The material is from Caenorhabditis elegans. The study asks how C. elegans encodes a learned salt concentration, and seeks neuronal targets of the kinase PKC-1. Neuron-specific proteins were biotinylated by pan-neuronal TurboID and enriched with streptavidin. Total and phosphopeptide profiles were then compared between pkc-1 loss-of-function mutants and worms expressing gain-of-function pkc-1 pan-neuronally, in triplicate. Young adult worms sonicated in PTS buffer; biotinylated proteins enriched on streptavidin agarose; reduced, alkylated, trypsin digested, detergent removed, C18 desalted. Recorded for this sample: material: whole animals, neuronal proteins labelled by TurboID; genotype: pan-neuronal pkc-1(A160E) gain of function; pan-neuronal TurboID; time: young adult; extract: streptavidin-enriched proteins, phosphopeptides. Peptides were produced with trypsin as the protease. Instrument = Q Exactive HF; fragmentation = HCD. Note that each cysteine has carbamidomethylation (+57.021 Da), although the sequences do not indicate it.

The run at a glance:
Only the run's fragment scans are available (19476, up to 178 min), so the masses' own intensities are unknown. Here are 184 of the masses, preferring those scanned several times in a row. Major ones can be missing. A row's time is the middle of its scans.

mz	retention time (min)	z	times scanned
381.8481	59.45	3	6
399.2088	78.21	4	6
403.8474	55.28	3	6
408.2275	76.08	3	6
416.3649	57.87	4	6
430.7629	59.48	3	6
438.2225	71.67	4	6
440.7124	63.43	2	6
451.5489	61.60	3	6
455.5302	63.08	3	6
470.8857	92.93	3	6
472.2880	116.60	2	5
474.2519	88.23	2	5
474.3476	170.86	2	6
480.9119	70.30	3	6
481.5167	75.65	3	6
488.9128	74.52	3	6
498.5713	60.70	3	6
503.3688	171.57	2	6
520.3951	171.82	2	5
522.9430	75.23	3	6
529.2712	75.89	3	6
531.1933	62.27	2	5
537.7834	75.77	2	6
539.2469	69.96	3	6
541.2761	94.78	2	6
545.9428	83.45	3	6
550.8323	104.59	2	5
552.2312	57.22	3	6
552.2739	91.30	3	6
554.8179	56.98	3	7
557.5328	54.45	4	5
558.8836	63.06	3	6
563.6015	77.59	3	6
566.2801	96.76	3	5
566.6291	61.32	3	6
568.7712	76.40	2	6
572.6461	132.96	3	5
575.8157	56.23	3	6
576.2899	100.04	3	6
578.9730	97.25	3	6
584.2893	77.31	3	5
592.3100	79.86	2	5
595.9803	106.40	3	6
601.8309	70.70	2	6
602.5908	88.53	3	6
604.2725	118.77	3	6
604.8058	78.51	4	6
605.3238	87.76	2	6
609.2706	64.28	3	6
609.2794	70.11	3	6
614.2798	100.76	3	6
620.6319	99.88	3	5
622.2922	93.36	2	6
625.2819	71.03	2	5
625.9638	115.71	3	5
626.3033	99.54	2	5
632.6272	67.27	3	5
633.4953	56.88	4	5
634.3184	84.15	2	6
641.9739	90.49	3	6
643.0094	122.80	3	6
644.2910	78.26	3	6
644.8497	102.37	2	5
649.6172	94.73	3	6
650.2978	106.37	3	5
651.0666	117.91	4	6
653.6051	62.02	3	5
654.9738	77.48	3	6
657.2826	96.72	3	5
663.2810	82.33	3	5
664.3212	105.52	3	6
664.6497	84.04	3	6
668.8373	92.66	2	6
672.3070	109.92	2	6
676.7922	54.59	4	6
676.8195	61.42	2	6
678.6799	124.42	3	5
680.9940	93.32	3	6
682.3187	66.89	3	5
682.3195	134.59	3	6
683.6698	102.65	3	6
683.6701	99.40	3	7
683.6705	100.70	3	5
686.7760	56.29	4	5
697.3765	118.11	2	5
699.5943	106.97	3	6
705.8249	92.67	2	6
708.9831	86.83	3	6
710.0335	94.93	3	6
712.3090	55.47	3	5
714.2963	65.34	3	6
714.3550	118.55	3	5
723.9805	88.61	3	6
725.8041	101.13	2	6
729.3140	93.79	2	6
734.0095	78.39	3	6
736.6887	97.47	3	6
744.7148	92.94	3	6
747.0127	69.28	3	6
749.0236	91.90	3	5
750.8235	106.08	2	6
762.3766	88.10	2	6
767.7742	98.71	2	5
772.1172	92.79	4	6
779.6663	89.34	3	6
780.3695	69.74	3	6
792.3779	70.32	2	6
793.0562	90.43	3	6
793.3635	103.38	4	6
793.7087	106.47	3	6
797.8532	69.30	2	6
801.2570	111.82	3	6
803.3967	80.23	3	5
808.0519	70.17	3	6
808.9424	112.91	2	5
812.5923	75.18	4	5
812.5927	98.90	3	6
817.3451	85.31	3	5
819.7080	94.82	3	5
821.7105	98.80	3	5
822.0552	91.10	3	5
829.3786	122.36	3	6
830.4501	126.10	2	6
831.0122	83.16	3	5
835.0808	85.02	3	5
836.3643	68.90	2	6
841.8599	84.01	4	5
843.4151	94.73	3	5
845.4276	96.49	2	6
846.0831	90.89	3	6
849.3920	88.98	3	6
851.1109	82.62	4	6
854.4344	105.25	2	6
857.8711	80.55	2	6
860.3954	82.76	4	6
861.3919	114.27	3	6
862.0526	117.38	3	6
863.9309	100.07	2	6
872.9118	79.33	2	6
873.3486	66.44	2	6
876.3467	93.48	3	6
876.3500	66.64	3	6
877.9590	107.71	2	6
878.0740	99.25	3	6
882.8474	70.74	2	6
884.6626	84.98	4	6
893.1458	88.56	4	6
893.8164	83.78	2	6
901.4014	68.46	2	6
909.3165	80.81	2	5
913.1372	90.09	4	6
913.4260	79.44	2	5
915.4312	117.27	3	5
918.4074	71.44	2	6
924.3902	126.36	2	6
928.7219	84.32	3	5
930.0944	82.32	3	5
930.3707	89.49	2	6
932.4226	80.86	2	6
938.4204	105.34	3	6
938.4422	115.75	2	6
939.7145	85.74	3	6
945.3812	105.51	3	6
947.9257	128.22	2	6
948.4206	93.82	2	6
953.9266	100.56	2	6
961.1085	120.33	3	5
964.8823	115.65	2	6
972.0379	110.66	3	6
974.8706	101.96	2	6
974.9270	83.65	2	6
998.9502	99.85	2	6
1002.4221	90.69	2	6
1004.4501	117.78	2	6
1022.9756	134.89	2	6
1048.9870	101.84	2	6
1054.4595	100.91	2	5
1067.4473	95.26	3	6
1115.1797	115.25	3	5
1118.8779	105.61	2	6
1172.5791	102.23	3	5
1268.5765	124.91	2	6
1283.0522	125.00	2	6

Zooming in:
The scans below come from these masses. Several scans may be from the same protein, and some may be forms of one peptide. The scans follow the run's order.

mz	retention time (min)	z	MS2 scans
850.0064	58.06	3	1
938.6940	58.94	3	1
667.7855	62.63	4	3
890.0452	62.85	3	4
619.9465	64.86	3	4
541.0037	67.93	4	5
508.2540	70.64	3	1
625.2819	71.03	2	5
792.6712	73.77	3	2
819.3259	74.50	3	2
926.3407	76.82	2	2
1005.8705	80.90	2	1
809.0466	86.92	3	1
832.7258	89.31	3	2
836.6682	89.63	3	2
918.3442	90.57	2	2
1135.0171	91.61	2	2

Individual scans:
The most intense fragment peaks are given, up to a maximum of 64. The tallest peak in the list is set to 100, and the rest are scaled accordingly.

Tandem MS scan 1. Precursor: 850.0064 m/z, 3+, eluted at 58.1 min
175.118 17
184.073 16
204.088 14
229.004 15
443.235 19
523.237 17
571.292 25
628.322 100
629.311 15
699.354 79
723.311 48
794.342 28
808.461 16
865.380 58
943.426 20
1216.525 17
Putative peptide: HQEQAEAAGGGAEDSS[Phospho]DEAGGAGGGPR (prob. 0.45); or HQEQAEAAGGGAEDS[Phospho]SDEAGGAGGGPR (prob. 0.45)
Same sequence; the site is what is uncertain.
Peak identities for the leading candidate: {"y1+": 175.118, "y5+": 443.235, "y7+": 571.292, "y8+": 628.322, "y9+": 699.354, "b6+": 723.311, "b7+": 794.342, "b8+": 865.380, "y11+": 943.426}

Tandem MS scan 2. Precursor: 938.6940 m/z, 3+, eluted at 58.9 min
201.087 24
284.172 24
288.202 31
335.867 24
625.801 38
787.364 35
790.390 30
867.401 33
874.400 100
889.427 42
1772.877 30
Putative peptide: AELNGHVS[Phospho]PSNS[Phospho]DDNNESSSNSQHK (prob. 0.25); or AELNGHVS[Phospho]PS[Phospho]NSDDNNESSSNSQHK (prob. 0.25)
Same sequence; the site is what is uncertain.
Peak identities for the leading candidate: {"b2+": 201.087, "y2+": 284.172, "y7+": 787.364, "b8-H3PO4+": 790.390, "y8+": 874.400}

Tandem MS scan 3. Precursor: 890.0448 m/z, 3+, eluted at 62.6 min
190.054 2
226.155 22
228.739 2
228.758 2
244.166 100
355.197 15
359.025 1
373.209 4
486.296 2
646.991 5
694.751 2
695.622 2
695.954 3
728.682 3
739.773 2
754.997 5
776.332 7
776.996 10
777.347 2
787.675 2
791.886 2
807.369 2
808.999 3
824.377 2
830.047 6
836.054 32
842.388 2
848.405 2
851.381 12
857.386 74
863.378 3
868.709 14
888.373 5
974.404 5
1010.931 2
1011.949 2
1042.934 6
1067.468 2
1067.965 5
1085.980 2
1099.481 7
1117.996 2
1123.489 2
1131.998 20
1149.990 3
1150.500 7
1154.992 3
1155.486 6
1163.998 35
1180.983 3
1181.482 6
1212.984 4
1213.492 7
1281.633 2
Putative peptide: [Acetyl]-M[Oxidation]ESEDEES[Phospho]RRPQTTSSGHLEPK (prob. 0.35); or [Acetyl]-M[Oxidation]ESEDEESRRPQTTS[Phospho]SGHLEPK (prob. 0.15); or [Acetyl]-M[Oxidation]ESEDEESRRPQTTSS[Phospho]GHLEPK (prob. 0.15); or [Acetyl]-M[Oxidation]ESEDEESRRPQTT[Phospho]SSGHLEPK (prob. 0.10)
Same sequence; the site is what is uncertain.
Peak identities for the leading candidate: {"b1+": 190.054, "y2-H2O+": 226.155, "y2+": 244.166, "y3-H2O+": 355.197, "y3+": 373.209, "y4+": 486.296, "parent-H3PO4+++": 857.386, "parent-CH4SO+++": 868.709, "b17-H3PO4++": 974.404, "b18-H3PO4++": 1042.934, "y18++": 1067.468, "y18++ 13C": 1067.965, "b19-H3PO4++": 1099.481, "y19-NH3++": 1123.489, "y19++": 1131.998, "b20-H3PO4++": 1163.998, "b20++": 1212.984, "b20++ 13C": 1213.492, "y12+": 1281.633}

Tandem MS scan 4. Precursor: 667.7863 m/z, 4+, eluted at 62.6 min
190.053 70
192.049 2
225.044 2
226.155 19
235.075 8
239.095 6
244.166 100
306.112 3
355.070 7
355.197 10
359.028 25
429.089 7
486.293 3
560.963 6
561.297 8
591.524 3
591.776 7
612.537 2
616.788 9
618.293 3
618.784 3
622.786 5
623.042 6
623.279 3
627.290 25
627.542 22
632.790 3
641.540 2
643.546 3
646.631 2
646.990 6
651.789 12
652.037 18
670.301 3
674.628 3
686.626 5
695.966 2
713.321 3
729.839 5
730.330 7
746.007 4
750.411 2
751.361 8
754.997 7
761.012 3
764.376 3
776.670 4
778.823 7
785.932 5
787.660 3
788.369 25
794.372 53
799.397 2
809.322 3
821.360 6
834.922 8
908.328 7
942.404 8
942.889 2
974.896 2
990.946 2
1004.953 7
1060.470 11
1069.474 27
Putative peptide: [Acetyl]-M[Oxidation]ESEDEESRRPQTTSS[Phospho]GHLEPK (prob. 0.20); or [Acetyl]-M[Oxidation]ESEDEESRRPQTTS[Phospho]SGHLEPK (prob. 0.10); or [Acetyl]-M[Oxidation]ES[Phospho]EDEESRRPQTTSSGHLEPK (prob. 0.05); or [Acetyl]-M[Oxidation]ESEDEESRRPQTT[Phospho]SSGHLEPK (prob. 0.05)
Same sequence; the site is what is uncertain.
Peak identities for the leading candidate: {"b1+": 190.053, "y2-H2O+": 226.155, "y2+": 244.166, "y3-H2O+": 355.197, "y4+": 486.293, "parent-CH4SO++++": 651.789, "parent-CH4SO++++ 13C": 652.037}

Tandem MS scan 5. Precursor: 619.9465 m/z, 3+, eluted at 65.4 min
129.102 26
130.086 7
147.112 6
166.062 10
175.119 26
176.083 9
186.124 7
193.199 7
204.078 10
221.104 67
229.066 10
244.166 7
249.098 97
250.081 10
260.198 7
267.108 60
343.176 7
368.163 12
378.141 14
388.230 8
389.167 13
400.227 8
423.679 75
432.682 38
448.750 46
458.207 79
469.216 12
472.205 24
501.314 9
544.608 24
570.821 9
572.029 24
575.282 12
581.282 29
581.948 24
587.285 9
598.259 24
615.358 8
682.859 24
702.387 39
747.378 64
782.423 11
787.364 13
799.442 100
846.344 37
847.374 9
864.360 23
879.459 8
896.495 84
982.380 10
Putative peptide: EHEGRADS[Phospho]PPSNLNVR (prob. 0.99)
Peak identities: {"y1+": 175.119, "b2-H2O+": 249.098, "b2+": 267.108, "b3-H2O+": 378.141, "y3+": 388.230, "b7-H2O++": 389.167, "y7++": 400.227, "b8-H3PO4++": 432.682, "y8++": 448.750, "y4+": 501.314, "parent-H3PO4+++": 587.285, "y5+": 615.358, "y13-H3PO4++": 682.859, "y6+": 702.387, "y14-H3PO4++": 747.378, "y14-H2O++": 787.364, "y7+": 799.442, "b8-H3PO4+": 864.360, "y8-NH3+": 879.459, "y8+": 896.495}

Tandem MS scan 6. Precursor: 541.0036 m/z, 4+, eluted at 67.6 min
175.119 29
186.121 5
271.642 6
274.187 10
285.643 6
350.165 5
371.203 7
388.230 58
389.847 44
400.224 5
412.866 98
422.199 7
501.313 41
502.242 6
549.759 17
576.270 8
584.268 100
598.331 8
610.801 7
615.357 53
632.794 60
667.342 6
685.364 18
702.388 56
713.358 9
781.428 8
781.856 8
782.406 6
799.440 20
Compared with scan 5, this peptide measures about 303.17 Da heavier. The peaks in common include scan 5's y1+, y3+, y4+, y5+, y6+, y7+ and y7++.
Putative peptide: FREHEGRADS[Phospho]PPSNLNVR (prob. 0.99)
Peak identities: {"y1+": 175.119, "y2+": 274.187, "b4++": 285.643, "b5++": 350.165, "y3-NH3+": 371.203, "y3+": 388.230, "y7++": 400.224, "y4+": 501.313, "b9++": 549.759, "b10-H3PO4++": 584.268, "y5-NH3+": 598.331, "y5+": 615.357, "b11-H3PO4++": 632.794, "y6-NH3+": 685.364, "y6+": 702.388, "y7-H2O+": 781.428, "b14-H3PO4++": 781.856, "y7-NH3+": 782.406, "y7+": 799.440}

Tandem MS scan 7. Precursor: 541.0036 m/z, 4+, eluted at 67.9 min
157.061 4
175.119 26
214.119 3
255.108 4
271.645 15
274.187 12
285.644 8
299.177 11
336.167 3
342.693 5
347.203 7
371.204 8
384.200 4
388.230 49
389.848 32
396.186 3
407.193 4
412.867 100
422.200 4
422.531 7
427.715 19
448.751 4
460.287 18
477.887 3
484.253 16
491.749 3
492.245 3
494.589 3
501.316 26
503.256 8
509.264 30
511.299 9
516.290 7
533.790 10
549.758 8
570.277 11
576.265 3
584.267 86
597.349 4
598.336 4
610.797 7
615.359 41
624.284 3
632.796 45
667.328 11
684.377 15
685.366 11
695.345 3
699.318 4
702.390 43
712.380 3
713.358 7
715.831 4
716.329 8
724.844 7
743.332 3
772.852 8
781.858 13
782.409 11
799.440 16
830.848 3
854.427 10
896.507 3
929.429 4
The same precursor as scan 6 and at about the same time. Shared peaks include that scan's b9++, y1+, y2+, y3+, y4+, y5+, y6+ and y7+.
Putative peptide: FREHEGRADS[Phospho]PPSNLNVR (prob. 0.99)
Peak identities: {"y1+": 175.119, "internal NV": 214.119, "y2+": 274.187, "b4++": 285.644, "y6-H2O++": 342.693, "y3-NH3+": 371.204, "y3+": 388.230, "internal PPSN": 396.186, "y8++": 448.751, "b8++": 492.245, "y4+": 501.316, "b9++": 549.758, "b4+": 570.277, "b10-H3PO4++": 584.267, "y5-NH3+": 598.336, "y5+": 615.359, "b11-H3PO4++": 632.796, "y6-H2O+": 684.377, "y6-NH3+": 685.366, "b5+": 699.318, "y6+": 702.390, "b13-H3PO4++": 724.844, "b14-H3PO4++": 781.858, "y7-NH3+": 782.409, "y7+": 799.440, "b14++": 830.848, "y8+": 896.507}

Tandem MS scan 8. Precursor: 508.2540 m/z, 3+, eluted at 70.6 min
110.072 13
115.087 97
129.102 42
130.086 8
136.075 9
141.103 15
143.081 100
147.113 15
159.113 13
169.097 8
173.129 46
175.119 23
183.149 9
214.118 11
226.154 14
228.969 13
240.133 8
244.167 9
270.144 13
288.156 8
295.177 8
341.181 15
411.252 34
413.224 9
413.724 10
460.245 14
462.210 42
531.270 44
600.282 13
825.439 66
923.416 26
Putative peptide: AAASVTVPKS[Phospho]PMQR (prob. 0.85)
Peak identities: {"a2+": 115.087, "b2+": 143.081, "y1+": 175.119, "b3+": 214.118, "internal PK": 226.154, "internal SVT-H2O": 270.144, "internal SVT": 288.156, "y7-H3PO4++": 413.224, "y7-H3PO4++ 13C": 413.724, "y7++": 462.210, "y4+": 531.270, "y7-H3PO4+": 825.439, "y7+": 923.416}

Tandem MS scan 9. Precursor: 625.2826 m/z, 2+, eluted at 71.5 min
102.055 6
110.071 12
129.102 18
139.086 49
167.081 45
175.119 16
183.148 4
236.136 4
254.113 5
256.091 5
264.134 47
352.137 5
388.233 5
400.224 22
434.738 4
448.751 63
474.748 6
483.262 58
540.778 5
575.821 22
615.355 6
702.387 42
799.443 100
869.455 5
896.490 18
Against scan 5, this peptide measures about 608.27 Da lighter. The peaks in common include scan 5's y1+, y3+, y5+, y6+, y7+, y7++, y8+ and y8++.
Putative peptide: ADS[Phospho]PPSNLNVR (prob. 0.99)
Peak identities: {"y1+": 175.119, "b3-H3PO4+": 256.091, "y3+": 388.233, "y7++": 400.224, "y8++": 448.751, "y9-H3PO4++": 483.262, "y10-H3PO4++": 540.778, "y5+": 615.355, "y6+": 702.387, "y7+": 799.443, "y8+": 896.490}

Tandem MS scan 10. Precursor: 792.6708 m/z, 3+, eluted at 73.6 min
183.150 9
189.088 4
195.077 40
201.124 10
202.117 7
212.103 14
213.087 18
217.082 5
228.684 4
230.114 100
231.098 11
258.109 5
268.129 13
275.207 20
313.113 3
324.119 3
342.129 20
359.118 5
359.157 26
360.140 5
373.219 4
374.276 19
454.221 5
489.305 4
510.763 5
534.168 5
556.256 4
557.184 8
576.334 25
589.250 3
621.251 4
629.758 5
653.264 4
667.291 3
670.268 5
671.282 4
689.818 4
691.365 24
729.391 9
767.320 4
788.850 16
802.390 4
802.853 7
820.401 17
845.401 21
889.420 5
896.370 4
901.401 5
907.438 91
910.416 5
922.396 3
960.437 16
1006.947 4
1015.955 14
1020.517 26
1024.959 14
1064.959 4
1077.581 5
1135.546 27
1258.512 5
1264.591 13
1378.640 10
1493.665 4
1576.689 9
Putative peptide: TQETELT[Phospho]DNEDISEDSDVKK (prob. 0.99)
Peak identities: {"internal SE-CO": 189.088, "internal IS": 201.124, "a2+": 202.117, "b2-H2O+": 212.103, "b2-NH3+": 213.087, "internal SE": 217.082, "b2+": 230.114, "internal ET": 231.098, "internal QE": 258.109, "y2+": 275.207, "b3-NH3+": 342.129, "internal DNE": 359.118, "b3+": 359.157, "internal ETE": 360.140, "y3+": 374.276, "y8++": 454.221, "y4+": 489.305, "y9++": 510.763, "y5+": 576.334, "b5+": 589.250, "y12++": 689.818, "y6+": 691.365, "y14-H3PO4++": 788.850, "y7-H2O+": 802.390, "y7+": 820.401, "y15-H3PO4++": 845.401, "y8-H2O+": 889.420, "y8+": 907.438, "y17-H3PO4++": 960.437, "y9+": 1020.517, "y18-H3PO4++": 1024.959, "y18-H2O++": 1064.959, "y10+": 1135.546, "b11-H3PO4+": 1258.512, "y11+": 1264.591, "y12+": 1378.640, "y13+": 1493.665, "y14-H3PO4+": 1576.689}

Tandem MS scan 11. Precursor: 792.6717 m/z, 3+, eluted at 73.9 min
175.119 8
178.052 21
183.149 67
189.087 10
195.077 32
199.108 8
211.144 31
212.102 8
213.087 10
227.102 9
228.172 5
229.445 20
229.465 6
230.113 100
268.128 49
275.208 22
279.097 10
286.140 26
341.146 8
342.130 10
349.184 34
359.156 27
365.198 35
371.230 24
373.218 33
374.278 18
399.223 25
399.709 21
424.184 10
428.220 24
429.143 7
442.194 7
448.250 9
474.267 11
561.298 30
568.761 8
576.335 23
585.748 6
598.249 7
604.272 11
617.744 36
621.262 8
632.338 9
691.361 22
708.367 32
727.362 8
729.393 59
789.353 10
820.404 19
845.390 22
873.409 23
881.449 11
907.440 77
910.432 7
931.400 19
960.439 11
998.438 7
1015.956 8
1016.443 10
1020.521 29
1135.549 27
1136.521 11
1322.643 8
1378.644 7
The same precursor as scan 10 and at about the same time. Shared peaks include scan 10's y3+, y5+, y6+, y7+, y8+, y9+, y10+ and y12+.
Putative peptide: TQETELT[Phospho]DNEDISEDSDVKK (prob. 0.95)
Peak identities: {"b2-H2O+": 212.102, "b2-NH3+": 213.087, "b2+": 230.113, "y2+": 275.208, "b3-H2O+": 341.146, "b3-NH3+": 342.130, "b3+": 359.156, "y3+": 374.278, "b4-H2O+": 442.194, "y5+": 576.335, "y6+": 691.361, "y7+": 820.404, "y15-H3PO4++": 845.390, "y8+": 907.440, "y17-H3PO4++": 960.439, "y9+": 1020.521, "y10+": 1135.549, "y12+": 1378.644}

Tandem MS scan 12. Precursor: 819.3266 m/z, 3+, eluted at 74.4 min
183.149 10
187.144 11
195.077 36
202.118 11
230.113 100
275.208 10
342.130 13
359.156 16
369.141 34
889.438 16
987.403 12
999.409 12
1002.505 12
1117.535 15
Putative peptide: TQETELT[Phospho]DNEDIS[Phospho]EDSDVKK (prob. 0.30); or TQETELT[Phospho]DNEDISEDS[Phospho]DVKK (prob. 0.30); or TQET[Phospho]ELTDNEDIS[Phospho]EDSDVKK (prob. 0.15); or TQET[Phospho]ELTDNEDISEDS[Phospho]DVKK (prob. 0.15)
Same sequence; the site is what is uncertain.
Peak identities for the leading candidate: {"a2+": 202.118, "b2+": 230.113, "y2+": 275.208, "b3-NH3+": 342.130, "b3+": 359.156, "y8-H3PO4+": 889.438, "y8+": 987.403, "y9-H3PO4+": 1002.505, "y10-H3PO4+": 1117.535}

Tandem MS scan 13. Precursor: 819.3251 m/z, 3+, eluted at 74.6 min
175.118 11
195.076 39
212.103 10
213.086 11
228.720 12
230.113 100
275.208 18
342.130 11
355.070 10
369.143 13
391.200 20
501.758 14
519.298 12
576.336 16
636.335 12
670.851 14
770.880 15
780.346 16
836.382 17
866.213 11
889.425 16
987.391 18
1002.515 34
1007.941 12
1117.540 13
Putative peptide: TQET[Phospho]ELTDNEDIS[Phospho]EDSDVKK (prob. 0.45); or TQETELT[Phospho]DNEDIS[Phospho]EDSDVKK (prob. 0.40)
Same sequence; the site is what is uncertain.
Peak identities for the leading candidate: {"b2-H2O+": 212.103, "b2-NH3+": 213.086, "b2+": 230.113, "y2+": 275.208, "b3-NH3+": 342.130, "y9-H3PO4++": 501.758, "y5+": 576.336, "y8-H3PO4+": 889.425, "y8+": 987.391, "y9-H3PO4+": 1002.515, "y10-H3PO4+": 1117.540}

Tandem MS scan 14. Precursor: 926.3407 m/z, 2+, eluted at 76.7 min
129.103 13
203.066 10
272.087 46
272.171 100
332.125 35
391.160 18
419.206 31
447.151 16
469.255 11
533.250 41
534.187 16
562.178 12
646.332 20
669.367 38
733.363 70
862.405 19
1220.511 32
Putative peptide: SDS[Phospho]FDDDQESLNM[Oxidation]PR (prob. 0.98)
Peak identities: {"b2+": 203.066, "b3-H3PO4+": 272.087, "y2+": 272.171, "y3+": 419.206, "y4+": 533.250, "b5-H3PO4+": 534.187, "y5+": 646.332, "y6-CH4SO+": 669.367, "y6+": 733.363, "y7+": 862.405, "y10+": 1220.511}

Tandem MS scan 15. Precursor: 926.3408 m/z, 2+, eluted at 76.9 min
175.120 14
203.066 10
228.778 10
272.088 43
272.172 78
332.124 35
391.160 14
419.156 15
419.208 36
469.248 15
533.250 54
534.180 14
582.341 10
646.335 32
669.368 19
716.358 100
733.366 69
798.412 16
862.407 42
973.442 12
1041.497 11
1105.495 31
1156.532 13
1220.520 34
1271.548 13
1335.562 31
The same precursor as scan 14 and at about the same time. Shared peaks include that scan's b2+, y2+, y3+, y4+, y5+, y6+, y7+ and y10+.
Putative peptide: SDS[Phospho]FDDDQESLNM[Oxidation]PR (prob. 0.98)
Peak identities: {"y1+": 175.120, "b2+": 203.066, "b3-H3PO4+": 272.088, "y2+": 272.172, "b4-H3PO4+": 419.156, "y3+": 419.208, "y4-CH4SO+": 469.248, "y4+": 533.250, "b5-H3PO4+": 534.180, "y5+": 646.335, "y6-CH4SO+": 669.368, "y6+": 733.366, "y7-CH4SO+": 798.412, "y7+": 862.407, "y8-NH3+": 973.442, "y9-CH4SO+": 1041.497, "y9+": 1105.495, "y10+": 1220.520, "y11-CH4SO+": 1271.548}

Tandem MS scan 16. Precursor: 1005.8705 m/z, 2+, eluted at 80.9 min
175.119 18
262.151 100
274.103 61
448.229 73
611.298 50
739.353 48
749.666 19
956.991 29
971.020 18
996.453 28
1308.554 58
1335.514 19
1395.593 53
Putative peptide: SGEEDSAS[Phospho]GDEQQYWSR (prob. 0.98)
Peak identities: {"y1+": 175.119, "y2+": 262.151, "b3+": 274.103, "y3+": 448.229, "y4+": 611.298, "y5+": 739.353, "y7+": 996.453, "y11-H3PO4+": 1308.554, "y12-H3PO4+": 1395.593}

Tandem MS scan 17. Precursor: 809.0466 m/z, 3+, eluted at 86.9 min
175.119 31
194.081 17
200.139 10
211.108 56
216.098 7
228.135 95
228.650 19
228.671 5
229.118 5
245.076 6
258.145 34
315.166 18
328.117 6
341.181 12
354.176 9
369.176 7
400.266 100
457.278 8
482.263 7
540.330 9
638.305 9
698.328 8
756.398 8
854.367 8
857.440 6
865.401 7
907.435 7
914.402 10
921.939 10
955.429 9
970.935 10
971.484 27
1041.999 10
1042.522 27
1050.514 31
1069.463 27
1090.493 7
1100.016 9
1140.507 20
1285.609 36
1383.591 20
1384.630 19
Putative peptide: VQSGILDETVNEANTSEGT[Phospho]PKR (prob. 0.98)
Peak identities: {"y1+": 175.119, "a2+": 200.139, "b2-NH3+": 211.108, "internal QS": 216.098, "b2+": 228.135, "internal LD": 229.118, "internal DE": 245.076, "internal SGI": 258.145, "b3+": 315.166, "b4-H2O+": 354.176, "y3+": 400.266, "y5-H3PO4+": 540.330, "y5+": 638.305, "y7-H3PO4+": 756.398, "y7+": 854.367, "y8-H3PO4+": 857.440, "y16-H3PO4++": 865.401, "y16++": 914.402, "y17-H3PO4++": 921.939, "y8+": 955.429, "y17++": 970.935, "y9-H3PO4+": 971.484, "b10+": 1042.522, "y20-H3PO4++": 1050.514, "y9+": 1069.463, "y20-H2O++": 1090.493, "y10+": 1140.507, "b12+": 1285.609, "y12+": 1383.591}

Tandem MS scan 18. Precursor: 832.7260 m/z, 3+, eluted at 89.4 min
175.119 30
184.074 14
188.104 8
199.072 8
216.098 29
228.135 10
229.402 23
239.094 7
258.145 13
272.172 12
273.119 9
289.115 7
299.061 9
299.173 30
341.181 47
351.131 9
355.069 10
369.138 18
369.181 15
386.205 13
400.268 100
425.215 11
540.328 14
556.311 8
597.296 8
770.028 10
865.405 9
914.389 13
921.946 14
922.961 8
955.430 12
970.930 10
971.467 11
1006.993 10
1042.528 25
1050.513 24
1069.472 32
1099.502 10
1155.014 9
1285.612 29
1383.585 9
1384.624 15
Compared with scan 17, the neutral mass is about 71.04 Da heavier. The peaks in common include scan 17's y1+, y3+, y8+, y9+, y12+, y16++ and y17++. Shifted by that mass: that scan's b2+ to 299.173 (b3+ here), b3+ to 386.205 (b4+ here).
Putative peptide: AVQSGILDETVNEANTSEGT[Phospho]PKR (prob. 0.65); or AVQSGILDETVNEANTS[Phospho]EGTPKR (prob. 0.20); or AVQSGILDETVNEANT[Phospho]SEGTPKR (prob. 0.10)
Same sequence; the site is what is uncertain.
Peak identities for the leading candidate: {"y1+": 175.119, "internal QS-CO": 188.104, "internal QS": 216.098, "internal VQ": 228.135, "internal SGI": 258.145, "internal QSG": 273.119, "b3+": 299.173, "b4-NH3+": 369.181, "b4+": 386.205, "y3+": 400.268, "b5-H2O+": 425.215, "y5-H3PO4+": 540.328, "b6+": 556.311, "y16-H3PO4++": 865.405, "y16++": 914.389, "y17-H3PO4++": 921.946, "y8+": 955.430, "y17++": 970.930, "y19-H3PO4++": 1006.993, "y10-H3PO4+": 1042.528, "y20-H3PO4++": 1050.513, "y9+": 1069.472, "y20++": 1099.502, "y21-NH3++": 1155.014, "y12-H3PO4+": 1285.612, "y12+": 1383.585}

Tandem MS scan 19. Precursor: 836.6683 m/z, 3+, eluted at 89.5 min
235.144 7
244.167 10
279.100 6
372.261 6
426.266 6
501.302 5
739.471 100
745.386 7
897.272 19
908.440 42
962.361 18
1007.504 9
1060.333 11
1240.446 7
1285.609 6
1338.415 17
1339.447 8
Putative peptide: NRNS[Phospho]DDDYYDYVYEDEKPK (prob. 0.99)
Peak identities: {"y2+": 244.167, "internal DY": 279.100, "y3+": 372.261, "y4+": 501.302, "y6+": 745.386, "b7+": 897.272, "y7+": 908.440, "b8-H3PO4+": 962.361, "y8+": 1007.504, "b8+": 1060.333, "b10-H3PO4+": 1240.446, "y10+": 1285.609, "b10+": 1338.415}

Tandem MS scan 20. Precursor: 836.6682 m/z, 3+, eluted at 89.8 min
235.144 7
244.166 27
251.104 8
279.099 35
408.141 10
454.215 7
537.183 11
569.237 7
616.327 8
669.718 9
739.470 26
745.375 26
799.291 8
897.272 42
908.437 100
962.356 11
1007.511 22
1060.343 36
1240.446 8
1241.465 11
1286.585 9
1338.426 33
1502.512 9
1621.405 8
Same precursor as scan 19 and at about the same time. The peaks in common include scan 19's b7+, b8+, b10+, y2+, y6+, y7+ and y8+.
Putative peptide: NRNS[Phospho]DDDYYDYVYEDEKPK (prob. 0.99)
Peak identities: {"y2+": 244.166, "internal DY-CO": 251.104, "internal DY": 279.099, "internal YED": 408.141, "b4-H3PO4+": 454.215, "internal YEDE": 537.183, "b5-H3PO4+": 569.237, "y5+": 616.327, "b10++": 669.718, "y6+": 745.375, "b7-H3PO4+": 799.291, "b7+": 897.272, "y7+": 908.437, "b8-H3PO4+": 962.356, "y8+": 1007.511, "b8+": 1060.343, "b10-H3PO4+": 1240.446, "b10+": 1338.426}

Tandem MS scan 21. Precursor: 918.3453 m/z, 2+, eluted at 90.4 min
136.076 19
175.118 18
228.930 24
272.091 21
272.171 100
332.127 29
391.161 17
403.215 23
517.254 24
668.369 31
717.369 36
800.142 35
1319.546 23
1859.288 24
Relative to scan 14, the neutral mass is about 15.99 Da lighter. Shared peaks include that scan's y2+. Shifted by that mass: that scan's y3+ to 403.215, y4+ to 517.254, y6+ to 717.369.
Putative peptide: SDS[Phospho]FDDDQESLNMPR (prob. 0.65); or S[Phospho]DSFDDDQESLNMPR (prob. 0.30)
Same sequence; the site is what is uncertain.
Peak identities for the leading candidate: {"y1+": 175.118, "y2+": 272.171, "y3+": 403.215, "y4+": 517.254, "y6+": 717.369, "y11+": 1319.546}

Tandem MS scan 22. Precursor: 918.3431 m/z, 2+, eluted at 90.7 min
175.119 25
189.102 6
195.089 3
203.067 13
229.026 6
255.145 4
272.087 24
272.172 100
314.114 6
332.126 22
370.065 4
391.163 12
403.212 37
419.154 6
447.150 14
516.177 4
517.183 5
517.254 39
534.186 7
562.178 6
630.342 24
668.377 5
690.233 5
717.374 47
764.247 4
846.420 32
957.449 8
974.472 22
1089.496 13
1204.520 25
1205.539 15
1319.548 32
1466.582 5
Compared with scan 14, this peptide measures about 16.00 Da lighter. Shared peaks include scan 14's b2+ and y2+. Shifted by that mass: scan 14's y3+ to 403.212, y4+ to 517.254, y5+ to 630.342, y6+ to 717.374, y7+ to 846.420.
Putative peptide: SDS[Phospho]FDDDQESLNMPR (prob. 0.98)
Peak identities: {"y1+": 175.119, "b2+": 203.067, "y2-NH3+": 255.145, "b3-H3PO4+": 272.087, "y2+": 272.172, "b3+": 370.065, "y3+": 403.212, "b4-H3PO4+": 419.154, "y4+": 517.254, "b5-H3PO4+": 534.186, "y5+": 630.342, "y6+": 717.374, "b7-H3PO4+": 764.247, "y7+": 846.420, "y8-NH3+": 957.449, "y8+": 974.472, "y9+": 1089.496, "y10+": 1204.520, "y11+": 1319.548}

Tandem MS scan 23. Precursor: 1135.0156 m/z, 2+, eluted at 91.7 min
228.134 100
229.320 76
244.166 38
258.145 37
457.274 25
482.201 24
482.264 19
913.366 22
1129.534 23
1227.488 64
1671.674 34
Relative to scan 17, this peptide measures about 156.10 Da lighter. The peaks in common include scan 17's b2+. Shifted by that mass: that scan's y3+ to 244.166 (y2+ here), y5+ to 482.201 (y4+ here), y9+ to 913.366 (y8+ here), y12+ to 1227.488 (y11+ here).
Putative peptide: VQSGILDETVNEANTSEGT[Phospho]PK (prob. 0.85)
Peak identities: {"b2+": 228.134, "y2+": 244.166, "internal SGI": 258.145, "y4+": 482.201, "y8+": 913.366, "y11+": 1227.488, "y15+": 1671.674}

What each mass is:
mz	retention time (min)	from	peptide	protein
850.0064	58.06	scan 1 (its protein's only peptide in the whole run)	HQEQAEAAGGGAEDSS[Phospho]DEAGGAGGGPR (site uncertain)	dys-1 (rests on one peptide)
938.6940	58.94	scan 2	AELNGHVS[Phospho]PSNS[Phospho]DDNNESSSNSQHK (only a guess)	larp-1, if the peptide is right
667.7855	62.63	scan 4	[Acetyl]-M[Oxidation]ESEDEESRRPQTTSS[Phospho]GHLEPK (only a guess)	pld-1, if the peptide is right
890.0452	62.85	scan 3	[Acetyl]-M[Oxidation]ESEDEES[Phospho]RRPQTTSSGHLEPK (only a guess)	pld-1, if the peptide is right
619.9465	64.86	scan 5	EHEGRADS[Phospho]PPSNLNVR	pld-1
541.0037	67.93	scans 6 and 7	FREHEGRADS[Phospho]PPSNLNVR	pld-1
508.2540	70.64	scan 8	AAASVTVPKS[Phospho]PMQR	larp-1
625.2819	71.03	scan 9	ADS[Phospho]PPSNLNVR	pld-1
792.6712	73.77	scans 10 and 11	TQETELT[Phospho]DNEDISEDSDVKK	pld-1
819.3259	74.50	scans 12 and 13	TQET[Phospho]ELTDNEDIS[Phospho]EDSDVKK (site uncertain)	pld-1
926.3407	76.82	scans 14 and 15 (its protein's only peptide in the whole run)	SDS[Phospho]FDDDQESLNM[Oxidation]PR	Transmembrane protein (Q27GV3) (rests on one peptide)
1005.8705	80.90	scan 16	SGEEDSAS[Phospho]GDEQQYWSR	larp-1
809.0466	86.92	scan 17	VQSGILDETVNEANTSEGT[Phospho]PKR	pld-1
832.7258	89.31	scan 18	AVQSGILDETVNEANTSEGT[Phospho]PKR (site uncertain)	pld-1
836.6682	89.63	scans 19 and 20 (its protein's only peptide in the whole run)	NRNS[Phospho]DDDYYDYVYEDEKPK	F44E2.7 (rests on one peptide)
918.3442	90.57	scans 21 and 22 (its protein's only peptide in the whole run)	SDS[Phospho]FDDDQESLNMPR	Transmembrane protein (Q27GV3) (rests on one peptide)
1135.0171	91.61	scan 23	VQSGILDETVNEANTSEGT[Phospho]PK	pld-1

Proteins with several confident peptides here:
- Scans 5, 6, 7, 9, 10, 11, 12, 13, 17, 18 and 23: 7 peptides of Phospholipase (pld-1, G5EDU3). These scans cover residues 60-77, 302-324 and 748-767 of its 1427 residues. Scans 3 and 4 may belong here too.
- Scans 8 and 16: 2 peptides of La-related protein 1 (larp-1, D5MCN2). These scans cover residues 301-317 and 907-920 of its 1150 residues. Scan 2 may belong here too.